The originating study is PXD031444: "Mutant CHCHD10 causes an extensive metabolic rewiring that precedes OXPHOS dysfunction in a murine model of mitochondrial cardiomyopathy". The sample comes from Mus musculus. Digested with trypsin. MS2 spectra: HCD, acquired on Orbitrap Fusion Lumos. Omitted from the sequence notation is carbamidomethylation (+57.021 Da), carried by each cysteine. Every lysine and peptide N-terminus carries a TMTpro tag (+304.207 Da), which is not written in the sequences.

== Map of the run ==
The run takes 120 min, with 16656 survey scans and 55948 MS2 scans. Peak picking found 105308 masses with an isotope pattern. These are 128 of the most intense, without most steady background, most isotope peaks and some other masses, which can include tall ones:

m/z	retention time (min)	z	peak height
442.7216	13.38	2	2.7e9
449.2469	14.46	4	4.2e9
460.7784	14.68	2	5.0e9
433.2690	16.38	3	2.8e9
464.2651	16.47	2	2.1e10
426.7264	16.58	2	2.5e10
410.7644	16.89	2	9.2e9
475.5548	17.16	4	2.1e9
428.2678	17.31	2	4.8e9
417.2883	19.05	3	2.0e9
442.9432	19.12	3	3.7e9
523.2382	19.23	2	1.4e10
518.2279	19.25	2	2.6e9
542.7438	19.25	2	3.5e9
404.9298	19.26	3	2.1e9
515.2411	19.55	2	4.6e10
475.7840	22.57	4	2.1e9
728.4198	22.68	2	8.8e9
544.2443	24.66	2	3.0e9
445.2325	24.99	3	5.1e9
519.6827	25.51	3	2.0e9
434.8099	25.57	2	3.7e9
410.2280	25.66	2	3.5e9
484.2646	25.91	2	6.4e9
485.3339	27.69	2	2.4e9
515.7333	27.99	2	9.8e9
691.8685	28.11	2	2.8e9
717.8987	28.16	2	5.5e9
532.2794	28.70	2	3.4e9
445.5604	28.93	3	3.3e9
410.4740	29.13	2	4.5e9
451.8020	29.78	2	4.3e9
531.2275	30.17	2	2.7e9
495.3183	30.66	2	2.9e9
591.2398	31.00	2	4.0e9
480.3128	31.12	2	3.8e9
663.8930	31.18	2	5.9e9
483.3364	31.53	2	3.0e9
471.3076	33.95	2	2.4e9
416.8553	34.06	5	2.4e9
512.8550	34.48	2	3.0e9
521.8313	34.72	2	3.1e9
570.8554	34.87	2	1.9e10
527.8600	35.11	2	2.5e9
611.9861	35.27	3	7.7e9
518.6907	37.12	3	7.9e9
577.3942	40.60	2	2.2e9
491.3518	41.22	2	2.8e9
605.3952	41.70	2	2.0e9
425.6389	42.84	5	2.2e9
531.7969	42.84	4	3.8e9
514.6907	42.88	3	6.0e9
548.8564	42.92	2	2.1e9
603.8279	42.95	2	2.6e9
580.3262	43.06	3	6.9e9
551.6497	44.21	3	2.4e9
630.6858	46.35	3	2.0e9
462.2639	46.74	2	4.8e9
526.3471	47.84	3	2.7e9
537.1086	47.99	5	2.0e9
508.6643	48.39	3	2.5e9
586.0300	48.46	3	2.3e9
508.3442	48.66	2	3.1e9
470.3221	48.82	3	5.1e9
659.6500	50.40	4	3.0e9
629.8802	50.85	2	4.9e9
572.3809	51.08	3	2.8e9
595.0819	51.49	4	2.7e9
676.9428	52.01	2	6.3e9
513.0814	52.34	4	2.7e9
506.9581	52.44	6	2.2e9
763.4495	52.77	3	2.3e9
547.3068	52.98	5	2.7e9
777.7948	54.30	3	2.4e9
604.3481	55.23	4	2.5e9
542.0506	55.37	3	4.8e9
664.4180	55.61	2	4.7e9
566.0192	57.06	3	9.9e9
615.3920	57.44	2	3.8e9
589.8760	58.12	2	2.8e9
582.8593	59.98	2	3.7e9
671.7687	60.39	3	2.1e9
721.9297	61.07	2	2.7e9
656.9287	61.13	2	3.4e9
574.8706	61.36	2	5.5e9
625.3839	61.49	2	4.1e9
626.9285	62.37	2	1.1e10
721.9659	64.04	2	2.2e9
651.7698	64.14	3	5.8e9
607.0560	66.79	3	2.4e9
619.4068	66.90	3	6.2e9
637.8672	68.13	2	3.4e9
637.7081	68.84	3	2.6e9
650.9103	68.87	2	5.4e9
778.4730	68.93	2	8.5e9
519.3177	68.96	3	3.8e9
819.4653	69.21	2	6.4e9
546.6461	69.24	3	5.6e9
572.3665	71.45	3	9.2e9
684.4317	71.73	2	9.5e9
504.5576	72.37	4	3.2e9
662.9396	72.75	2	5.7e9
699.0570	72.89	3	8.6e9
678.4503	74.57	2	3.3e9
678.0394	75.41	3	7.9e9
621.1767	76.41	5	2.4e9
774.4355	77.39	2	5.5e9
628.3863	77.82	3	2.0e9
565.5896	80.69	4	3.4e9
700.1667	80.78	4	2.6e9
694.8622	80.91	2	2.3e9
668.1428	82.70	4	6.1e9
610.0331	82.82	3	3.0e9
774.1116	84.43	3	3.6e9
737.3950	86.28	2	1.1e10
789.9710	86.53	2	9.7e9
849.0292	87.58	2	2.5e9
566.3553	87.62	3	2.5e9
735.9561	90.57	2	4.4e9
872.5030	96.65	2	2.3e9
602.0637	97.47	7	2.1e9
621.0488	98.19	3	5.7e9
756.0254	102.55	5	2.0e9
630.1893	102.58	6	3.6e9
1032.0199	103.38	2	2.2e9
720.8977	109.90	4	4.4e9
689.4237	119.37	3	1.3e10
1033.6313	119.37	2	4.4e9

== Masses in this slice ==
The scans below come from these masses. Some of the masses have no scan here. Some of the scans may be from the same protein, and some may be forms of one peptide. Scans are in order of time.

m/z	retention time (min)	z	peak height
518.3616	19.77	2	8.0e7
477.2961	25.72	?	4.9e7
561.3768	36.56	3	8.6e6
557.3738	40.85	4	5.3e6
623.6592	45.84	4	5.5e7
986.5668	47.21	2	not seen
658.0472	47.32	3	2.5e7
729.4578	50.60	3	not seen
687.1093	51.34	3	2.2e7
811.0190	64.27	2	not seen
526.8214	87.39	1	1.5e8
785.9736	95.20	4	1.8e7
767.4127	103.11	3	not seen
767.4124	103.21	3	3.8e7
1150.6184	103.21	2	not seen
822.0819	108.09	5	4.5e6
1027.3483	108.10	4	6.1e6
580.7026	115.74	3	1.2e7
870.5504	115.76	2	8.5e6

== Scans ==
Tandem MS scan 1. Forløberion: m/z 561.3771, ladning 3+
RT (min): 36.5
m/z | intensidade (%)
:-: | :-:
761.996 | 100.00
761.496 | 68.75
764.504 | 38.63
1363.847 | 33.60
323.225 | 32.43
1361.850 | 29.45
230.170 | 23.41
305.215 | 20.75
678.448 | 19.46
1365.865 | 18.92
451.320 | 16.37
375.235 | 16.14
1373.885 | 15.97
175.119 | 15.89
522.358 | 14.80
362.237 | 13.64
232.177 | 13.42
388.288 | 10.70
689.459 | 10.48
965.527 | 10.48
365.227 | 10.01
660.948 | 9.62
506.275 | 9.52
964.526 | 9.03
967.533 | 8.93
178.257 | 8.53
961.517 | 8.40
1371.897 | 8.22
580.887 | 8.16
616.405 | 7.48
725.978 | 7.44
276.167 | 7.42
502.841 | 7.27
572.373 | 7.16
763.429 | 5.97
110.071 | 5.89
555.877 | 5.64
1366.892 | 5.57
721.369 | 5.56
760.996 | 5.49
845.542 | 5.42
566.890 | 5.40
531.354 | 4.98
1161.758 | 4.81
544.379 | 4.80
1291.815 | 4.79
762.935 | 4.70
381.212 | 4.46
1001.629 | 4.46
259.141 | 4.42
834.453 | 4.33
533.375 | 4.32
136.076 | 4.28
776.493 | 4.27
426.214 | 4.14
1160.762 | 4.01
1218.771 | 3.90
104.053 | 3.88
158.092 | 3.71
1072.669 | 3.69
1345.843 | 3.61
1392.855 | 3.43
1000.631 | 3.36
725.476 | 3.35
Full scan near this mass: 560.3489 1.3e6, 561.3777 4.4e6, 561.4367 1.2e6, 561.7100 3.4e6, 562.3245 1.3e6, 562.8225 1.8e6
Call: GPIKGVAK
Certainty: very strong
Source protein: Titin (Ttn, A2ASS6)
Assigned peaks: 305.215: whole tag, 678.448: y4, 451.320: y1, 522.358: y2, 362.237: b1, 660.948: y7^2+, 580.887: b6^2+, 616.405: b7^2+, 502.841: b4^2+, 572.373: b3, 555.877: y5^2+, 531.354: b5^2+, 1161.758: b6 isotope, 544.379: a3, 1160.762: b6

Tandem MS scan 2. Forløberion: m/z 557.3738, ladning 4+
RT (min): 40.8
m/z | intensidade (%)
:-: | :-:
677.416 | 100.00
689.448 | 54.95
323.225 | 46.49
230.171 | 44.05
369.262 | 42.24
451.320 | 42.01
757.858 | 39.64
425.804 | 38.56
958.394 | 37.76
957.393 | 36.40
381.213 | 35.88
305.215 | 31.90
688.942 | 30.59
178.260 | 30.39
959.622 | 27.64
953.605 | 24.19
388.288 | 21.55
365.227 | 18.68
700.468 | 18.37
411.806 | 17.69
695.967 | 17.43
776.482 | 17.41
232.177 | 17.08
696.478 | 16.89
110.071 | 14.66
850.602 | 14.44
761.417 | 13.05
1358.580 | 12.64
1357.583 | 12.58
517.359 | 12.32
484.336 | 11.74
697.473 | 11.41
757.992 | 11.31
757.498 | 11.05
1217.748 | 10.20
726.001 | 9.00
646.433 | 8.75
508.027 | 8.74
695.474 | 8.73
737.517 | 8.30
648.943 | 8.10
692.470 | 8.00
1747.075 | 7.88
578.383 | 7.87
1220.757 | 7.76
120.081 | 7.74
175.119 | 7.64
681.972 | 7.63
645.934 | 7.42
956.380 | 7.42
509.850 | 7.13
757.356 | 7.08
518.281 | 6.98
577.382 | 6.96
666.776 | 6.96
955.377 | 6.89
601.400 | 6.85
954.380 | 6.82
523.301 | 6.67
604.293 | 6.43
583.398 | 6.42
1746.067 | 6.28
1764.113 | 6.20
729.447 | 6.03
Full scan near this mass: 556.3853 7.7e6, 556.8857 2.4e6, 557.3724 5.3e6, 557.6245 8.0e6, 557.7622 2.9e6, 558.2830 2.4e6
Call: KIPAKVPEK
Certainty: very strong
Source protein: Titin (Ttn, A2ASS6)
Assigned peaks: 677.416: y3, 369.262: b1^2+, 451.320: y1, 425.804: b2^2+, 305.215: whole tag, 688.942: y7^2+, 700.468: internal-PAKV, 776.482: y4, 850.602: b2, 517.359: b6^3+, 484.336: b5^3+, 726.001: b5^2+, 737.517: b1, 509.850: b4^2+, 601.400: internal-PAK

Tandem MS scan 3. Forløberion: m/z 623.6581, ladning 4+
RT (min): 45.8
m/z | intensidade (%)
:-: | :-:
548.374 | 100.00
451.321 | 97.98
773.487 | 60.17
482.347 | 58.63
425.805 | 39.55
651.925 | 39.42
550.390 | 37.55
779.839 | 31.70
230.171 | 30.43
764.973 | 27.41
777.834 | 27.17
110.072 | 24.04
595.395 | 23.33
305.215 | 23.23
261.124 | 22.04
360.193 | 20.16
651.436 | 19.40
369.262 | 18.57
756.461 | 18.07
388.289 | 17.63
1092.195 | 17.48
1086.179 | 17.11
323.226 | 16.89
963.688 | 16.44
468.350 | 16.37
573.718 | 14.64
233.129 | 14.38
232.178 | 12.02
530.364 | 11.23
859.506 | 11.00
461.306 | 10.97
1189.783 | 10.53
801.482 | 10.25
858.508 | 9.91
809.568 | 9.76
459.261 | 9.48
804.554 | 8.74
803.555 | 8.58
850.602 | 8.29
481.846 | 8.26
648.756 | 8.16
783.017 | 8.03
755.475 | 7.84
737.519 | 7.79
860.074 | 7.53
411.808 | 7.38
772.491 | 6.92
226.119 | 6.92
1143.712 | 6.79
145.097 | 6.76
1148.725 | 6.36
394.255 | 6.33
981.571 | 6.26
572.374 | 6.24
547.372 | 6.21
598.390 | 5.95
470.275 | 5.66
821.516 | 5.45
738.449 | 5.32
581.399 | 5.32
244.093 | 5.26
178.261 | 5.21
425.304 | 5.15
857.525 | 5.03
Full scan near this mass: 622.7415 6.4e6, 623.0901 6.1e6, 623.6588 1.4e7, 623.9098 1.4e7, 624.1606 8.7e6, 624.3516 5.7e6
Call: KLLPEPKPQPK
Certainty: very strong
Source protein: Titin (Ttn, A2ASS6)
Assigned peaks: 548.374: y2, 451.321: y1, 773.487: y4, 482.347: b3^2+, 425.805: b2^2+, 651.925: y6^2+, 764.973: y8^2+, 595.395: b5^2+, 305.215: whole tag, 369.262: b1^2+, 756.461: y4-NH3, 963.688: b3, 573.718: b7^3+, 530.364: y2-H2O, 1189.783: b5, 850.602: b2, 648.756: b9^3+, 755.475: y4-H2O, 737.519: b1, 860.074: b7^2+, 226.119: internal-PQ, 981.571: internal-PEPKPQ, 821.516: y9^2+

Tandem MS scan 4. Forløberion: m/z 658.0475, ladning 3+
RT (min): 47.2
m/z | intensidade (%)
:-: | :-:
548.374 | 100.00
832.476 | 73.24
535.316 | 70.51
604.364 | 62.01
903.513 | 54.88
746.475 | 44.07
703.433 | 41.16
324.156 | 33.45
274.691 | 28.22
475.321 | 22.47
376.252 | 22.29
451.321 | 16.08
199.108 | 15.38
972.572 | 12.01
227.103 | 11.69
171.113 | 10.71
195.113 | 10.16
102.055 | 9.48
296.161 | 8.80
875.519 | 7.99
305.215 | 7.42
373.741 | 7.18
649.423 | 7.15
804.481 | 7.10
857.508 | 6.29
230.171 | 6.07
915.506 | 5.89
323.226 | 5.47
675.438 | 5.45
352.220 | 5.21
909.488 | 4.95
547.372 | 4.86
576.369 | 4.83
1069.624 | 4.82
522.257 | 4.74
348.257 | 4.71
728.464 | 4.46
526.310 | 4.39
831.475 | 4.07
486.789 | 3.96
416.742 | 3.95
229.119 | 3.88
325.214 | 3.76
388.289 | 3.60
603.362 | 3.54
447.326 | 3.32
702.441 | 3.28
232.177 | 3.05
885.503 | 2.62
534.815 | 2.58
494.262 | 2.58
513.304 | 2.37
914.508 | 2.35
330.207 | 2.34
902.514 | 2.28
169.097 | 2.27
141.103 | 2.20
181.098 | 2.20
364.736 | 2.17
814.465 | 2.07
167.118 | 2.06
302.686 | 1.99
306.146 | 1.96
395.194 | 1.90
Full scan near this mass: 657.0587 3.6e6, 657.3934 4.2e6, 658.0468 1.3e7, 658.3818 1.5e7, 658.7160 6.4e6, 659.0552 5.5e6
Call: AVEVEAPPEPTPK
Certainty: very strong
Source protein: Titin (Ttn, A2ASS6)
Assigned peaks: 548.374: y2, 832.476: b5, 535.316: y7^2+, 604.364: b3, 903.513: b6, 746.475: y4, 703.433: b4, 324.156: internal-PPE, 274.691: y2^2+, 475.321: b2, 376.252: b1, 451.321: y1, 199.108: internal-PT, 972.572: y6, 227.103: internal-PE, 171.113: internal-PT-CO, 195.113: internal-PP, 102.055: Imm-E, 296.161: internal-PTP, 875.519: y5, 305.215: whole tag, 373.741: y4^2+, 649.423: y3, 804.481: a5, 857.508: y5-H2O, 675.438: a4, 576.369: a3, 1069.624: y7, 522.257: internal-PPEPT, 348.257: a1, 728.464: y4-H2O, 526.310: y7-H2O^2+, 486.789: y6^2+, 229.119: internal-VE, 325.214: y3^2+, 447.326: a2, 885.503: b6-H2O, 169.097: internal-AP, 141.103: internal-AP-CO, 181.098: internal-PT-H2O, 364.736: y4-H2O^2+, 814.465: b5-H2O, 167.118: internal-PP-CO, 306.146: internal-PPE-H2O, 395.194: internal-EAPP

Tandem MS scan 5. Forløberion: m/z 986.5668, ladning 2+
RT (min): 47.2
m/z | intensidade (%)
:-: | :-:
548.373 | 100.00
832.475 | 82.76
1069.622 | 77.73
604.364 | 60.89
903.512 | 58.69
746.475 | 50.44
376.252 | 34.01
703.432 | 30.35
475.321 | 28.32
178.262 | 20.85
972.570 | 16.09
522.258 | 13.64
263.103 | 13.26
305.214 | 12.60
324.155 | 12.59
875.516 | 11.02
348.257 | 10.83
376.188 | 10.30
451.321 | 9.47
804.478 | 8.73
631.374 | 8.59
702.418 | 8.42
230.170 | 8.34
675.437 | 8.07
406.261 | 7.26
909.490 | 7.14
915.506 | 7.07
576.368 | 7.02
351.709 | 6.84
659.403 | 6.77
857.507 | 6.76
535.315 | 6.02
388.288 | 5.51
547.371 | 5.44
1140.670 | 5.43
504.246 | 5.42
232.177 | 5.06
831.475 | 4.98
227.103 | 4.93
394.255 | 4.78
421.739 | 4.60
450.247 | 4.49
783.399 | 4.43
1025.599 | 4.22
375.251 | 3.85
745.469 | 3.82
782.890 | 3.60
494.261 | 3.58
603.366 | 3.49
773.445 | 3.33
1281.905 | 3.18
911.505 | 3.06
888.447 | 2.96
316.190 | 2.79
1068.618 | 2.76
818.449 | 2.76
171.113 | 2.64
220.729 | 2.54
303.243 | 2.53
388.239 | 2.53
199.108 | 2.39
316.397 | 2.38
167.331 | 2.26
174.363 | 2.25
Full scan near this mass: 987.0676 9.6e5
Same neutral mass as scan 4, in a different charge state and at about the same time. The peaks in common include that scan's b6, y1, y2, y4, y5, y6, y7 and y7^2+.
Call: AVEVEAPPEPTPK
Certainty: very strong
Source protein: Titin (Ttn, A2ASS6)
Assigned peaks: 548.373: y2, 832.475: b5, 1069.622: y7, 604.364: b3, 903.512: b6, 746.475: y4, 376.252: b1, 703.432: b4, 475.321: b2, 972.570: y6, 522.258: internal-PPEPT, 305.214: whole tag, 324.155: internal-PPE, 875.516: y5, 348.257: a1, 451.321: y1, 804.478: a5, 675.437: a4, 576.368: a3, 857.507: y5-H2O, 535.315: y7^2+, 1140.670: y8, 227.103: internal-PE, 171.113: internal-PT-CO, 199.108: internal-PT

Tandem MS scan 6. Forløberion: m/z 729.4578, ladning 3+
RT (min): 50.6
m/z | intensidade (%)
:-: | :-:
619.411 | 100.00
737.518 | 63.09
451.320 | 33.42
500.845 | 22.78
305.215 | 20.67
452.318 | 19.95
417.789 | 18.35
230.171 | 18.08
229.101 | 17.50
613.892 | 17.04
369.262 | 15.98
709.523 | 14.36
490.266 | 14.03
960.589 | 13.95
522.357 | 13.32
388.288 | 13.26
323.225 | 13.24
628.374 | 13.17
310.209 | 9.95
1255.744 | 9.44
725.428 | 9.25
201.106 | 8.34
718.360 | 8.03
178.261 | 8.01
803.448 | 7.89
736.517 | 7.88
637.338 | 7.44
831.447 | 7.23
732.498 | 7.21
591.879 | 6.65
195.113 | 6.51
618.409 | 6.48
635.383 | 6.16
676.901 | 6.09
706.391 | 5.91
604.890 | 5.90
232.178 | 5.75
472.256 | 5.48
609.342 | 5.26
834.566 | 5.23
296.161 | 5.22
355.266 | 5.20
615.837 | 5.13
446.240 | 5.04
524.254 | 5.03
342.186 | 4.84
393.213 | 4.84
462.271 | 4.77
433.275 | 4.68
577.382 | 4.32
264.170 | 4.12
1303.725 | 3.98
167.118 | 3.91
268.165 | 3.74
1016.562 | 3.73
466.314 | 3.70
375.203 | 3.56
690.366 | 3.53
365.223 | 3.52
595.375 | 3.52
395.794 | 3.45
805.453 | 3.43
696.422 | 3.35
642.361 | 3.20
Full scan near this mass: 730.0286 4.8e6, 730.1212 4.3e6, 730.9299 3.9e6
Call: KPPPPTPMIPAK
Certainty: very strong
Source protein: Titin (Ttn, A2ASS6)
Assigned peaks: 619.411: y3, 737.518: b1, 451.320: y1, 305.215: whole tag, 417.789: b2^2+, 229.101: internal-PM, 613.892: b6^2+, 369.262: b1^2+, 709.523: a1, 490.266: internal-PPPPT, 960.589: y6, 522.357: y2, 628.374: y9^2+, 310.209: y3^2+, 1255.744: y9, 725.428: y11^2+, 201.106: internal-PM-CO, 637.338: internal-PPTPMI, 732.498: y4, 195.113: internal-PP, 676.901: y10^2+, 604.890: b6-H2O^2+, 834.566: b2, 296.161: internal-PPT, 524.254: internal-PPTPM, 342.186: internal-PMI, 393.213: internal-PPPT, 167.118: internal-PP-CO, 466.314: b3^2+

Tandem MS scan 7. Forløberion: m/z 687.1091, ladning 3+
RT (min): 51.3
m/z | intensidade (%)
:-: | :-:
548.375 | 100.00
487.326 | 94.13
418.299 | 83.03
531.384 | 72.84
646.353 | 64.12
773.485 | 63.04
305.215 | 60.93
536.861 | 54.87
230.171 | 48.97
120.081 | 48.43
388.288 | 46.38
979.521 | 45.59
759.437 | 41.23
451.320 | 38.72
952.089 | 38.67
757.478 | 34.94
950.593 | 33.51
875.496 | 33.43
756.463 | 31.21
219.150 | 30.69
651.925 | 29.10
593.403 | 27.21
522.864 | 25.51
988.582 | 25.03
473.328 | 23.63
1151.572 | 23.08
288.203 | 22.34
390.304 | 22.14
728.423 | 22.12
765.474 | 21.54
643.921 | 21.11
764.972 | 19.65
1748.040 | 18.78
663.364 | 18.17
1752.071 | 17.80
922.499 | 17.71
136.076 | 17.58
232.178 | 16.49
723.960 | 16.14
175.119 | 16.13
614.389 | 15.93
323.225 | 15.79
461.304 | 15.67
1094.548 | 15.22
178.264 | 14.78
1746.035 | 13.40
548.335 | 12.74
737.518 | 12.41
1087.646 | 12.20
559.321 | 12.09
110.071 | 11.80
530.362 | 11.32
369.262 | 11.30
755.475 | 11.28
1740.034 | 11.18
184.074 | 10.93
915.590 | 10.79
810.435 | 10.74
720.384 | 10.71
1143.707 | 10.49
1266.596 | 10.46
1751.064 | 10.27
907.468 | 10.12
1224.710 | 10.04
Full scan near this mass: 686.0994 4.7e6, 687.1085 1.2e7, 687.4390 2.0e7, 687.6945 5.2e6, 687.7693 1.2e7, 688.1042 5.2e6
Compared with scan 3, the neutral mass is about 432.30 Da lighter. Recurring here: that scan's y1, y2, y4, y6^2+ and y8^2+. Moved by the same mass, divided by the ion's charge: scan 3's b2 to 418.299 (b1 here), b3 to 531.384 (b2 here), b5 to 757.478 (b4 here), b7^2+ to 643.921 (b6^2+ here).
Call: LLPEPKPQPK
Certainty: very strong
Source protein: Titin (Ttn, A2ASS6)
Assigned peaks: 548.375: y2, 418.299: b1, 531.384: b2, 773.485: y4, 305.215: whole tag, 451.320: y1, 757.478: b4, 756.463: internal-PEPK, 651.925: y6^2+, 390.304: a1, 765.474: y8^2+ isotope, 643.921: b6^2+, 764.972: y8^2+, 530.362: y2-H2O, 755.475: y4-H2O
Likely also present: KVHVIFNYK [z=3] - 614.389: y2, 728.423: y3, 875.496: y4, 988.582: y5, 1087.646: y6, 1224.710: y7

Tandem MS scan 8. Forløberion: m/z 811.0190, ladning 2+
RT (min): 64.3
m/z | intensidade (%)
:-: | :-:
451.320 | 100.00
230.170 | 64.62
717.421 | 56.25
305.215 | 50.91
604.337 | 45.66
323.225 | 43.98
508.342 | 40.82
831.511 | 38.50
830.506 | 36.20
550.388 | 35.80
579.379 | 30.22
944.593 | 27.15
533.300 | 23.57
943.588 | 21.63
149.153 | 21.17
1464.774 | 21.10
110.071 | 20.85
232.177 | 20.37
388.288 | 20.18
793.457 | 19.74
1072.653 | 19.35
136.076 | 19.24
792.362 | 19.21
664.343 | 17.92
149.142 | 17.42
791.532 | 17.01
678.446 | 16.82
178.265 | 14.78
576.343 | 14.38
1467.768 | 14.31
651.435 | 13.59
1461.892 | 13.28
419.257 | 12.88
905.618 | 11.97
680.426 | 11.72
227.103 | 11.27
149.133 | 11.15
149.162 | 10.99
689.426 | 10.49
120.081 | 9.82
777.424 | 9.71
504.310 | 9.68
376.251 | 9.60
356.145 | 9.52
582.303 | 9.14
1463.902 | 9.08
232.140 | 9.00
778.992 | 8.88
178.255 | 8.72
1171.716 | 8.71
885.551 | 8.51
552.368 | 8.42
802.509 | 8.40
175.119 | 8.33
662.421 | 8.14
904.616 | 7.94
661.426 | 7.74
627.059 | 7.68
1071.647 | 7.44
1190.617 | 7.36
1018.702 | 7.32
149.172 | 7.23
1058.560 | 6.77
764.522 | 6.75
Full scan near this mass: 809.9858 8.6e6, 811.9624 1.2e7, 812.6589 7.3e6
Call: NNALLLQVK
Certainty: very strong
Source protein: Titin (Ttn, A2ASS6)
Assigned peaks: 451.320: y1, 717.421: b4, 305.215: whole tag, 604.337: b3, 831.511: b5 isotope, 830.506: b5, 550.388: y2, 533.300: b2, 943.588: b6, 791.532: y4, 678.446: y3, 576.343: a3, 419.257: b1, 689.426: a4, 802.509: p-NH3^2+, 904.616: y5, 661.426: y3-NH3, 1071.647: b7

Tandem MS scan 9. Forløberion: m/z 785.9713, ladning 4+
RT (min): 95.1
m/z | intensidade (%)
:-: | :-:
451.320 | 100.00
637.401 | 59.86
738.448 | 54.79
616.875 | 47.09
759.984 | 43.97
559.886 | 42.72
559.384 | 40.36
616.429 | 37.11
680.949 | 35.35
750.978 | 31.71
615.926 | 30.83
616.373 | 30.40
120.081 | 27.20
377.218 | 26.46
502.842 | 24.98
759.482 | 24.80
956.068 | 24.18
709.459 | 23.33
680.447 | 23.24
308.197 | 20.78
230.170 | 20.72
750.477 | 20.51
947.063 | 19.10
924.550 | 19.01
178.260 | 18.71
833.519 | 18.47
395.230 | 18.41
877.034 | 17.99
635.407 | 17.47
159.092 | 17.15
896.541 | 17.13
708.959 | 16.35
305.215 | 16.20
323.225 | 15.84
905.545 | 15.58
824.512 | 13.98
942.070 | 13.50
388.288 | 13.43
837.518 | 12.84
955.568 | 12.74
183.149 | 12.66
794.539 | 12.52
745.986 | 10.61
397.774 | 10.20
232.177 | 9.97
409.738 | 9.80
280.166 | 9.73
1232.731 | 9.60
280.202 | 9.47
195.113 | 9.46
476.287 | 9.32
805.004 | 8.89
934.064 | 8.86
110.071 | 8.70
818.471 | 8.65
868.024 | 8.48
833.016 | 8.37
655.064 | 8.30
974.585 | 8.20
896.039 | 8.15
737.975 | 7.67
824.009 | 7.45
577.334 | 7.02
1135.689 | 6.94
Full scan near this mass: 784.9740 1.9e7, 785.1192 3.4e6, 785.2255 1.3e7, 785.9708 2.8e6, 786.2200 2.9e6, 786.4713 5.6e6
Call: GKPLILEGTFSGTPPISVTWK
Certainty: very strong
Source protein: Titin (Ttn, A2ASS6)
Assigned peaks: 451.320: y1, 637.401: y2, 738.448: y3, 759.984: b9^2+ isotope, 559.886: b5^2+ isotope, 559.384: b5^2+, 616.429: b6^2+ isotope, 680.949: b7^2+ isotope, 750.978: b9-H2O^2+ isotope, 615.926: b6^2+, 616.373: y8^2+, 120.081: Imm-F, 502.842: b4^2+, 759.482: b9^2+, 956.068: b13^2+ isotope, 709.459: b8^2+ isotope, 680.447: b7^2+, 308.197: internal-PPI, 750.477: b9-H2O^2+, 924.550: y5, 395.230: internal-PPIS, 159.092: Imm-W, 896.541: b12-H2O^2+ isotope, 708.959: b8^2+, 305.215: whole tag, 824.512: b10-H2O^2+ isotope, 837.518: y4, 955.568: b13^2+, 794.539: b2, 397.774: b2^2+, 195.113: internal-PP, 868.024: b11-NH3^2+, 833.016: b10^2+, 896.039: b12-H2O^2+, 824.009: b10-H2O^2+

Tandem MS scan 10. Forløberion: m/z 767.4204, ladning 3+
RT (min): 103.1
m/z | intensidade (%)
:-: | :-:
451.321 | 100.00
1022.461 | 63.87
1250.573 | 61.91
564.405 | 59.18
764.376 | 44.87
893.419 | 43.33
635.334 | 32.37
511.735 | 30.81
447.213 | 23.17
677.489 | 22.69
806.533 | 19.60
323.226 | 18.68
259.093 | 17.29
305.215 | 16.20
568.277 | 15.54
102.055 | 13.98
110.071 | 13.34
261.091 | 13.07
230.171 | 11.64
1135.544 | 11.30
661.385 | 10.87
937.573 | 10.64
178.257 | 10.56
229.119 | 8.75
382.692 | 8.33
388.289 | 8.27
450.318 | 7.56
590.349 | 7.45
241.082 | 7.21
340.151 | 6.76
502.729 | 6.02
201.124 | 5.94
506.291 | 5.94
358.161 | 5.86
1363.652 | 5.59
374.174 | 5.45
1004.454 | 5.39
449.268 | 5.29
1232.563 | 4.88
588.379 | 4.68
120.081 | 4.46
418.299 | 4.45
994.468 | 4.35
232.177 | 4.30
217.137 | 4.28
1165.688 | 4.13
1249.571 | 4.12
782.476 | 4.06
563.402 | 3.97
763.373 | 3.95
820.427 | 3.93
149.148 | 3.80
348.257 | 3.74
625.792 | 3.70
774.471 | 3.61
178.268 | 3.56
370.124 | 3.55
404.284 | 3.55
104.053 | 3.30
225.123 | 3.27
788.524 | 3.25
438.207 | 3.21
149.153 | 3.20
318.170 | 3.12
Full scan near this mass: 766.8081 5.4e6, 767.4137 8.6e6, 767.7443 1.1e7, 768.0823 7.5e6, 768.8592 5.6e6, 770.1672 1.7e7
Call: GSGEEEEIDIMELLK
Certainty: strong
Source protein: Titin (Ttn, A2ASS6)
Assigned peaks: 451.321: y1, 1022.461: b7, 1250.573: b9, 564.405: y2, 764.376: b5, 893.419: b6, 635.334: b4, 677.489: y3, 806.533: y4, 259.093: internal-EE, 305.215: whole tag, 102.055: Imm-E, 261.091: internal-ME, 1135.544: b8, 937.573: y5, 229.119: internal-ID, 241.082: internal-EE-H2O, 340.151: internal-EID-H2O, 201.124: internal-ID-CO, 506.291: b3, 358.161: internal-EID, 1363.652: b10, 374.174: internal-IME, 1004.454: b7-H2O, 449.268: b2, 1232.563: b9-H2O, 994.468: a7, 1165.688: y7, 104.053: Imm-M, 788.524: y4-H2O

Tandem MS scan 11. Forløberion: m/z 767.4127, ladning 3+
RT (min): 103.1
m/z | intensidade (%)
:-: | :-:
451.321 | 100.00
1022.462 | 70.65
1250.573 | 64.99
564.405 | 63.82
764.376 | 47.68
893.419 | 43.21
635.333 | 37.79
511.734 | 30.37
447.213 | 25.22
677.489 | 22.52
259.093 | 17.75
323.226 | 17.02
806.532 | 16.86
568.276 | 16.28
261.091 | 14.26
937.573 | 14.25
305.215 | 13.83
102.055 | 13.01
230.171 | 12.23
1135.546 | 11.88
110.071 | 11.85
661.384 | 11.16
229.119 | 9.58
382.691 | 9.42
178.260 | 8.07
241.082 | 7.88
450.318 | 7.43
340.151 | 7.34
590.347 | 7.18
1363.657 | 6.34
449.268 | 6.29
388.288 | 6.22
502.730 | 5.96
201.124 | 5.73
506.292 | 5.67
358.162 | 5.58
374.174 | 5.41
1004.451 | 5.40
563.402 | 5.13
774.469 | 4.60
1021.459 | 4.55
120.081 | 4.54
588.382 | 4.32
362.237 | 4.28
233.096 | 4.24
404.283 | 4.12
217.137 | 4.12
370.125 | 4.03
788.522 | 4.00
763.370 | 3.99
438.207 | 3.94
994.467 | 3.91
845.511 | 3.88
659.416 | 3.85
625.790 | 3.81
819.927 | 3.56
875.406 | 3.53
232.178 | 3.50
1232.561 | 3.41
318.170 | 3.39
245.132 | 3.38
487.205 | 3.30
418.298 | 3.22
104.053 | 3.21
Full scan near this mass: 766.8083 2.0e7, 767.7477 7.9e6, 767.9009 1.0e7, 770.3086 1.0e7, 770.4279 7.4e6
The same precursor as scan 10 and at about the same time. The peaks in common include that scan's b8, b9, b10, y1, y2, y3, y4 and y5.
Call: GSGEEEEIDIMELLK
Certainty: very strong
Source protein: Titin (Ttn, A2ASS6)
Assigned peaks: 451.321: y1, 1022.462: b7, 1250.573: b9, 564.405: y2, 764.376: b5, 893.419: b6, 635.333: b4, 677.489: y3, 259.093: internal-EE, 806.532: y4, 261.091: internal-ME, 937.573: y5, 305.215: whole tag, 102.055: Imm-E, 1135.546: b8, 229.119: internal-ID, 241.082: internal-EE-H2O, 340.151: internal-EID-H2O, 1363.657: b10, 449.268: b2, 201.124: internal-ID-CO, 506.292: b3, 358.162: internal-EID, 374.174: internal-IME, 1004.451: b7-H2O, 362.237: b1, 233.096: internal-ME-CO, 217.137: internal-IM-CO, 788.522: y4-H2O, 994.467: a7, 875.406: b6-H2O, 1232.561: b9-H2O, 245.132: internal-IM, 487.205: internal-EEID, 104.053: Imm-M

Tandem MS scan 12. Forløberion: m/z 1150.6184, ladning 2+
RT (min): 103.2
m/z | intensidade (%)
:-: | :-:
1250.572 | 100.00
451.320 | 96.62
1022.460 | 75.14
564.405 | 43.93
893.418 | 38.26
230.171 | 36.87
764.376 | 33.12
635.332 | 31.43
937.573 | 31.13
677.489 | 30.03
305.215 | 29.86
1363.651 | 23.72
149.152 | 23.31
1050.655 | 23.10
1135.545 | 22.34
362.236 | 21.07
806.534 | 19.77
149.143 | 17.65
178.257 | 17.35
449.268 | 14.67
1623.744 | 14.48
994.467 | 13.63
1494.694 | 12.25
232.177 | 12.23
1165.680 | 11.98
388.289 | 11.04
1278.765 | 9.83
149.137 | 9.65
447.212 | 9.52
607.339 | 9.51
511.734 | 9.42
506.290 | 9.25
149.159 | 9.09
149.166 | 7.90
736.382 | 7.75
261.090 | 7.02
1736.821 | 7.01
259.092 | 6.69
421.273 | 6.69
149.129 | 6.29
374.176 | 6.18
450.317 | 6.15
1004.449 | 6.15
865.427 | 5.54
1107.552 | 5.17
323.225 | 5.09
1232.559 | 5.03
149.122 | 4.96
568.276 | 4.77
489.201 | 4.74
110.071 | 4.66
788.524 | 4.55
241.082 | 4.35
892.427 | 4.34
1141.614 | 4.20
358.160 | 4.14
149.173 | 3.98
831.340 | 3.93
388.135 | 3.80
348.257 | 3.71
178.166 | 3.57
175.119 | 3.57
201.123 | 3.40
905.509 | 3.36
The same neutral mass as scan 11, in a different charge state and at about the same time. Recurring here: that scan's b8, b9, b10, y1, y2, y3, y4 and y5.
Call: GSGEEEEIDIMELLK
Certainty: very strong
Source protein: Titin (Ttn, A2ASS6)
Assigned peaks: 1250.572: b9, 451.320: y1, 1022.460: b7, 564.405: y2, 893.418: b6, 764.376: b5, 635.332: b4, 937.573: y5, 677.489: y3, 305.215: whole tag, 1363.651: b10, 1050.655: y6, 1135.545: b8, 362.236: b1, 806.534: y4, 449.268: b2, 1623.744: b12, 994.467: a7, 1494.694: b11, 1165.680: y7, 1278.765: y8, 607.339: a4, 506.290: b3, 736.382: a5, 261.090: internal-ME, 1736.821: b13, 259.092: internal-EE, 421.273: a2, 374.176: internal-IME, 1004.449: b7-H2O, 865.427: a6, 1107.552: a8, 1232.559: b9-H2O, 489.201: internal-DIME, 788.524: y4-H2O, 241.082: internal-EE-H2O, 1141.614: p-H2O^2+, 358.160: internal-EID, 388.135: internal-EEE

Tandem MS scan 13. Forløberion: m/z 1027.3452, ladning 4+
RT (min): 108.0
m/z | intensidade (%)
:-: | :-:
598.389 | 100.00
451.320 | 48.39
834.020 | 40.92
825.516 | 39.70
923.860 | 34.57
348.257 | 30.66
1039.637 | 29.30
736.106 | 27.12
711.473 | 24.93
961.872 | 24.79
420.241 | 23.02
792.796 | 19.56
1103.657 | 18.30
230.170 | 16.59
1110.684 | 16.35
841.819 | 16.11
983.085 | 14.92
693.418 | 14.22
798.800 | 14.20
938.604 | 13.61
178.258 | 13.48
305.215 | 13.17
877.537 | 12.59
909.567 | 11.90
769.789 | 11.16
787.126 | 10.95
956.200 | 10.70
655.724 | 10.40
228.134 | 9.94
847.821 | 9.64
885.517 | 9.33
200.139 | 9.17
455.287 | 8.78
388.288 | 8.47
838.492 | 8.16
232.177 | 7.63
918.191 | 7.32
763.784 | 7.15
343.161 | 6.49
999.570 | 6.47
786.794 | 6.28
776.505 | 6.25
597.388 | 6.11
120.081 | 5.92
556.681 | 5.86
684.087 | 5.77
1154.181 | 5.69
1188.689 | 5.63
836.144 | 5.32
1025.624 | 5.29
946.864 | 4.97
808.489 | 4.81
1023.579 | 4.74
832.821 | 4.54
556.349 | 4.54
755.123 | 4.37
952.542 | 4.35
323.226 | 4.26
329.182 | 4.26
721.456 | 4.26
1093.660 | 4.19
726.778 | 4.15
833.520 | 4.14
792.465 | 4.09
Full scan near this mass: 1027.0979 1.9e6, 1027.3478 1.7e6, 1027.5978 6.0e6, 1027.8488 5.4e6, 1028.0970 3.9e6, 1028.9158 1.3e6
Call: DGKPLKDSPNIQTSFLDNIATLNIFK
Certainty: very strong
Source protein: Titin (Ttn, A2ASS6)
Assigned peaks: 598.389: y2, 451.320: y1, 834.020: b7^2+, 825.516: y4, 923.860: b17^3+, 736.106: b12^3+, 711.473: y3, 961.872: b18^3+, 420.241: b1, 1103.657: b12^2+, 1110.684: y7, 983.085: b10^2+, 693.418: b11^3+, 798.800: b14^3+, 938.604: y5, 305.215: whole tag, 877.537: b8^2+, 909.567: b3, 769.789: b13^3+, 655.724: b10^3+, 228.134: internal-NI, 847.821: b15^3+, 885.517: b16^3+, 200.139: internal-NI-CO, 455.287: b3^2+, 343.161: internal-LDN, 999.570: b19^3+, 776.505: b6^2+, 120.081: Imm-F, 556.681: b7^3+ isotope, 1154.181: b13^2+, 1188.689: b14-H2O^2+, 808.489: y4-NH3, 556.349: b7^3+, 329.182: internal-TLN, 1093.660: y7-NH3

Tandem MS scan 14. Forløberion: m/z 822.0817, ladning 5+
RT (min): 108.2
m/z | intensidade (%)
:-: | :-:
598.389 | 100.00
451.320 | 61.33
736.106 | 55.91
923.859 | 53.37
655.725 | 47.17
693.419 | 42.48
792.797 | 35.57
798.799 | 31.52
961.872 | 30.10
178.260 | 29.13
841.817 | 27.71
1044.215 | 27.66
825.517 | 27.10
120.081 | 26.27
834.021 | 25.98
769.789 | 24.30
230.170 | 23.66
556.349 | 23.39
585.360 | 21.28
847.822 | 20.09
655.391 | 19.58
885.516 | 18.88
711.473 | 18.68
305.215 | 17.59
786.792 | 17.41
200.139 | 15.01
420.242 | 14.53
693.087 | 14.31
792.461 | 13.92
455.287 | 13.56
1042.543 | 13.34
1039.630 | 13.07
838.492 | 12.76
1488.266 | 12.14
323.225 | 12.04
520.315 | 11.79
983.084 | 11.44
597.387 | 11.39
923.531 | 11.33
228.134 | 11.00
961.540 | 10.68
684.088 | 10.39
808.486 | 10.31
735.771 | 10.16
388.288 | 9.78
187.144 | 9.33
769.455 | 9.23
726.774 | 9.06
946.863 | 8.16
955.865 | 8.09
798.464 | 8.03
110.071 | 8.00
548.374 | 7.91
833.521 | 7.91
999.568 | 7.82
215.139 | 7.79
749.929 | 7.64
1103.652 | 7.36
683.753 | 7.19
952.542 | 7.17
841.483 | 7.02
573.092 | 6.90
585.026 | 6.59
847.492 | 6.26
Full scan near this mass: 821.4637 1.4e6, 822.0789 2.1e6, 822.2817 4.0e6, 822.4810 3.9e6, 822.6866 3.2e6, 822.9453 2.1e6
Same neutral mass as scan 13, in a different charge state and at about the same time. The peaks in common include that scan's b16^3+, b17^3+, b18^3+, b19^3+, y1, y2, y3 and y4.
Call: DGKPLKDSPNIQTSFLDNIATLNIFK
Certainty: very strong
Source protein: Titin (Ttn, A2ASS6)
Assigned peaks: 598.389: y2, 451.320: y1, 736.106: b12^3+, 923.859: b17^3+, 655.725: b10^3+, 693.419: b11^3+, 798.799: b14^3+, 961.872: b18^3+, 825.517: y4, 120.081: Imm-F, 834.021: b7^2+, 769.789: b13^3+, 556.349: b7^3+, 585.360: b8^3+, 847.822: b15^3+, 885.516: b16^3+, 711.473: y3, 305.215: whole tag, 200.139: internal-NI-CO, 420.242: b1, 455.287: b3^2+, 983.084: b10^2+, 228.134: internal-NI, 808.486: y4-NH3, 187.144: internal-TL-CO, 999.568: b19^3+, 215.139: internal-TL, 1103.652: b12^2+

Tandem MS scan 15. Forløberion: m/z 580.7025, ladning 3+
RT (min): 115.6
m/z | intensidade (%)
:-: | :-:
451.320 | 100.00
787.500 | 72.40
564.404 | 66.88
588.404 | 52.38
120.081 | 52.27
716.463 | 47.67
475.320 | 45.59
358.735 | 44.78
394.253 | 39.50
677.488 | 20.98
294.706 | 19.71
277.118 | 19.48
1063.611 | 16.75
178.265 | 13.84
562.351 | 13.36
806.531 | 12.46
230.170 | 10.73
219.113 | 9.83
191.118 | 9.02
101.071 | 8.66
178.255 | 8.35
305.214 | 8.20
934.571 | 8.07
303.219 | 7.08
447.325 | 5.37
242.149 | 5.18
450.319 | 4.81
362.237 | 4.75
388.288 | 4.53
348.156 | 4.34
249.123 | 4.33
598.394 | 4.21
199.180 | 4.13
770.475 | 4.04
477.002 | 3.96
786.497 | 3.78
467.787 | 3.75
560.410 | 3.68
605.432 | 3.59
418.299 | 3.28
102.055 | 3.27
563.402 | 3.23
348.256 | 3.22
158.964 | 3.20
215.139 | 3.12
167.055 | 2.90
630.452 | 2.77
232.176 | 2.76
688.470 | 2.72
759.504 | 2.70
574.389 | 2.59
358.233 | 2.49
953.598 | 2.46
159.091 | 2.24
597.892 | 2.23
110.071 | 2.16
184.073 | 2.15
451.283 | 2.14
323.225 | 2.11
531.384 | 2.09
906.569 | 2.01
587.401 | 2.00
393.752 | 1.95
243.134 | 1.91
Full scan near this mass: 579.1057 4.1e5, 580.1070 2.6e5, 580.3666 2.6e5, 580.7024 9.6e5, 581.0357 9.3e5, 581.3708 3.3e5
Call: GLLQAFELLK
Certainty: very strong
Source protein: Titin (Ttn, A2ASS6)
Assigned peaks: 451.320: y1, 787.500: b5, 564.404: y2, 588.404: b3, 120.081: Imm-F, 716.463: b4, 475.320: b2, 677.488: y3, 277.118: internal-FE, 1063.611: b7, 806.531: y4, 219.113: internal-AF, 191.118: internal-AF-CO, 101.071: Imm-Q, 305.214: whole tag, 934.571: b6, 447.325: a2, 242.149: internal-LQ, 362.237: b1, 348.156: internal-AFE, 249.123: internal-FE-CO, 770.475: b5-NH3, 560.410: a3, 102.055: Imm-E, 215.139: internal-EL-CO, 688.470: a4, 759.504: a5, 953.598: y5, 906.569: a6, 243.134: internal-EL

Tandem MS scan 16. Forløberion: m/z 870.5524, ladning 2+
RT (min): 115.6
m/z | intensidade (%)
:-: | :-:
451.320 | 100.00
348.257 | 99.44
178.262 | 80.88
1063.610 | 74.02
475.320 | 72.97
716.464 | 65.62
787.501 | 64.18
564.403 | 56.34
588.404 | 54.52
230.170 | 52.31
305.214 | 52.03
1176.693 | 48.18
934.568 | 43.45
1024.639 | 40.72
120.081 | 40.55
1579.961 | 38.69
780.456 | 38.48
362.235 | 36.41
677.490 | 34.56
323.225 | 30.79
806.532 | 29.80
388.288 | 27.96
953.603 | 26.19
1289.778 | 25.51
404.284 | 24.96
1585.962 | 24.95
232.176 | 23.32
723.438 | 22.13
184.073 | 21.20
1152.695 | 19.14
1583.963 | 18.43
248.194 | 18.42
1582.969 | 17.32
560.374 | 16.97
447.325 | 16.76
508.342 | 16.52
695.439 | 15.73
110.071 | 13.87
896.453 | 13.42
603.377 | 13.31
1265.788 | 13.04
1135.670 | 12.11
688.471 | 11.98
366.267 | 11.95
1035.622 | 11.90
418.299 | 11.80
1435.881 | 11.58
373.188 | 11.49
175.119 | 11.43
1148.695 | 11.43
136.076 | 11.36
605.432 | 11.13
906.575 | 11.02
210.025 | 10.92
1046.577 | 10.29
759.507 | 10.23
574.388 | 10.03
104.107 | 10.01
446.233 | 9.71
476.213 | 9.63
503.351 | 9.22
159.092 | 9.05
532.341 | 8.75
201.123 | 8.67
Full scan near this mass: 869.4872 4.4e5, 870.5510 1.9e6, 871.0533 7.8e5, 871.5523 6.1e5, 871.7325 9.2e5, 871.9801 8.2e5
Same neutral mass as scan 15, in a different charge state and at about the same time. Recurring here: that scan's b5, b6, b7, y1, y2, y3, y4 and y5.
Call: GLLQAFELLK
Certainty: very strong
Source protein: Titin (Ttn, A2ASS6)
Assigned peaks: 451.320: y1, 1063.610: b7, 475.320: b2, 716.464: b4, 787.501: b5, 564.403: y2, 588.404: b3, 305.214: whole tag, 1176.693: b8, 934.568: b6, 1024.639: y6, 120.081: Imm-F, 362.235: b1, 677.490: y3, 806.532: y4, 953.603: y5, 1289.778: b9, 1152.695: y7, 447.325: a2, 1265.788: y8, 1135.670: y7-NH3, 688.471: a4, 1035.622: a7, 1148.695: a8, 906.575: a6, 1046.577: b7-NH3, 759.507: a5, 476.213: internal-QAFE

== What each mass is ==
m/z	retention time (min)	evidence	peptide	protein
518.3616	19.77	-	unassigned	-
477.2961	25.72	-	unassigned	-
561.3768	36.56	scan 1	GPIKGVAK	Ttn
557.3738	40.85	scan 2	KIPAKVPEK	Ttn
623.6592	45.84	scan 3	KLLPEPKPQPK	Ttn
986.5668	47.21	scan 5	AVEVEAPPEPTPK	Ttn
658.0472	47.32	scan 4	AVEVEAPPEPTPK	Ttn
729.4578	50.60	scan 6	KPPPPTPMIPAK	Ttn
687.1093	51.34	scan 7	LLPEPKPQPK	Ttn
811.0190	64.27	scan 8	NNALLLQVK	Ttn
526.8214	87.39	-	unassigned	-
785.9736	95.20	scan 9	GKPLILEGTFSGTPPISVTWK	Ttn
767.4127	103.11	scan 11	GSGEEEEIDIMELLK	Ttn
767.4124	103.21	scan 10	GSGEEEEIDIMELLK	Ttn
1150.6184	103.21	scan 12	GSGEEEEIDIMELLK	Ttn
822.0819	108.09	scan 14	DGKPLKDSPNIQTSFLDNIATLNIFK	Ttn
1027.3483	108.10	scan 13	DGKPLKDSPNIQTSFLDNIATLNIFK	Ttn
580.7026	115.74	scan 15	GLLQAFELLK	Ttn
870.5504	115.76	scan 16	GLLQAFELLK	Ttn

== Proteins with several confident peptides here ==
- Scans 1, 2, 3, 4, 5, 6, 7, 8, 9, 10, 11, 12, 13, 14, 15 and 16: 11 peptides of Titin (Ttn, A2ASS6). These scans cover residues 8770-8790, 8981-9006, 9190-9198, 9458-9472, 9493-9502, 9900-9911, 10051-10059, 12725-12735, 12775-12787 and 12860-12867 of its 35213 residues.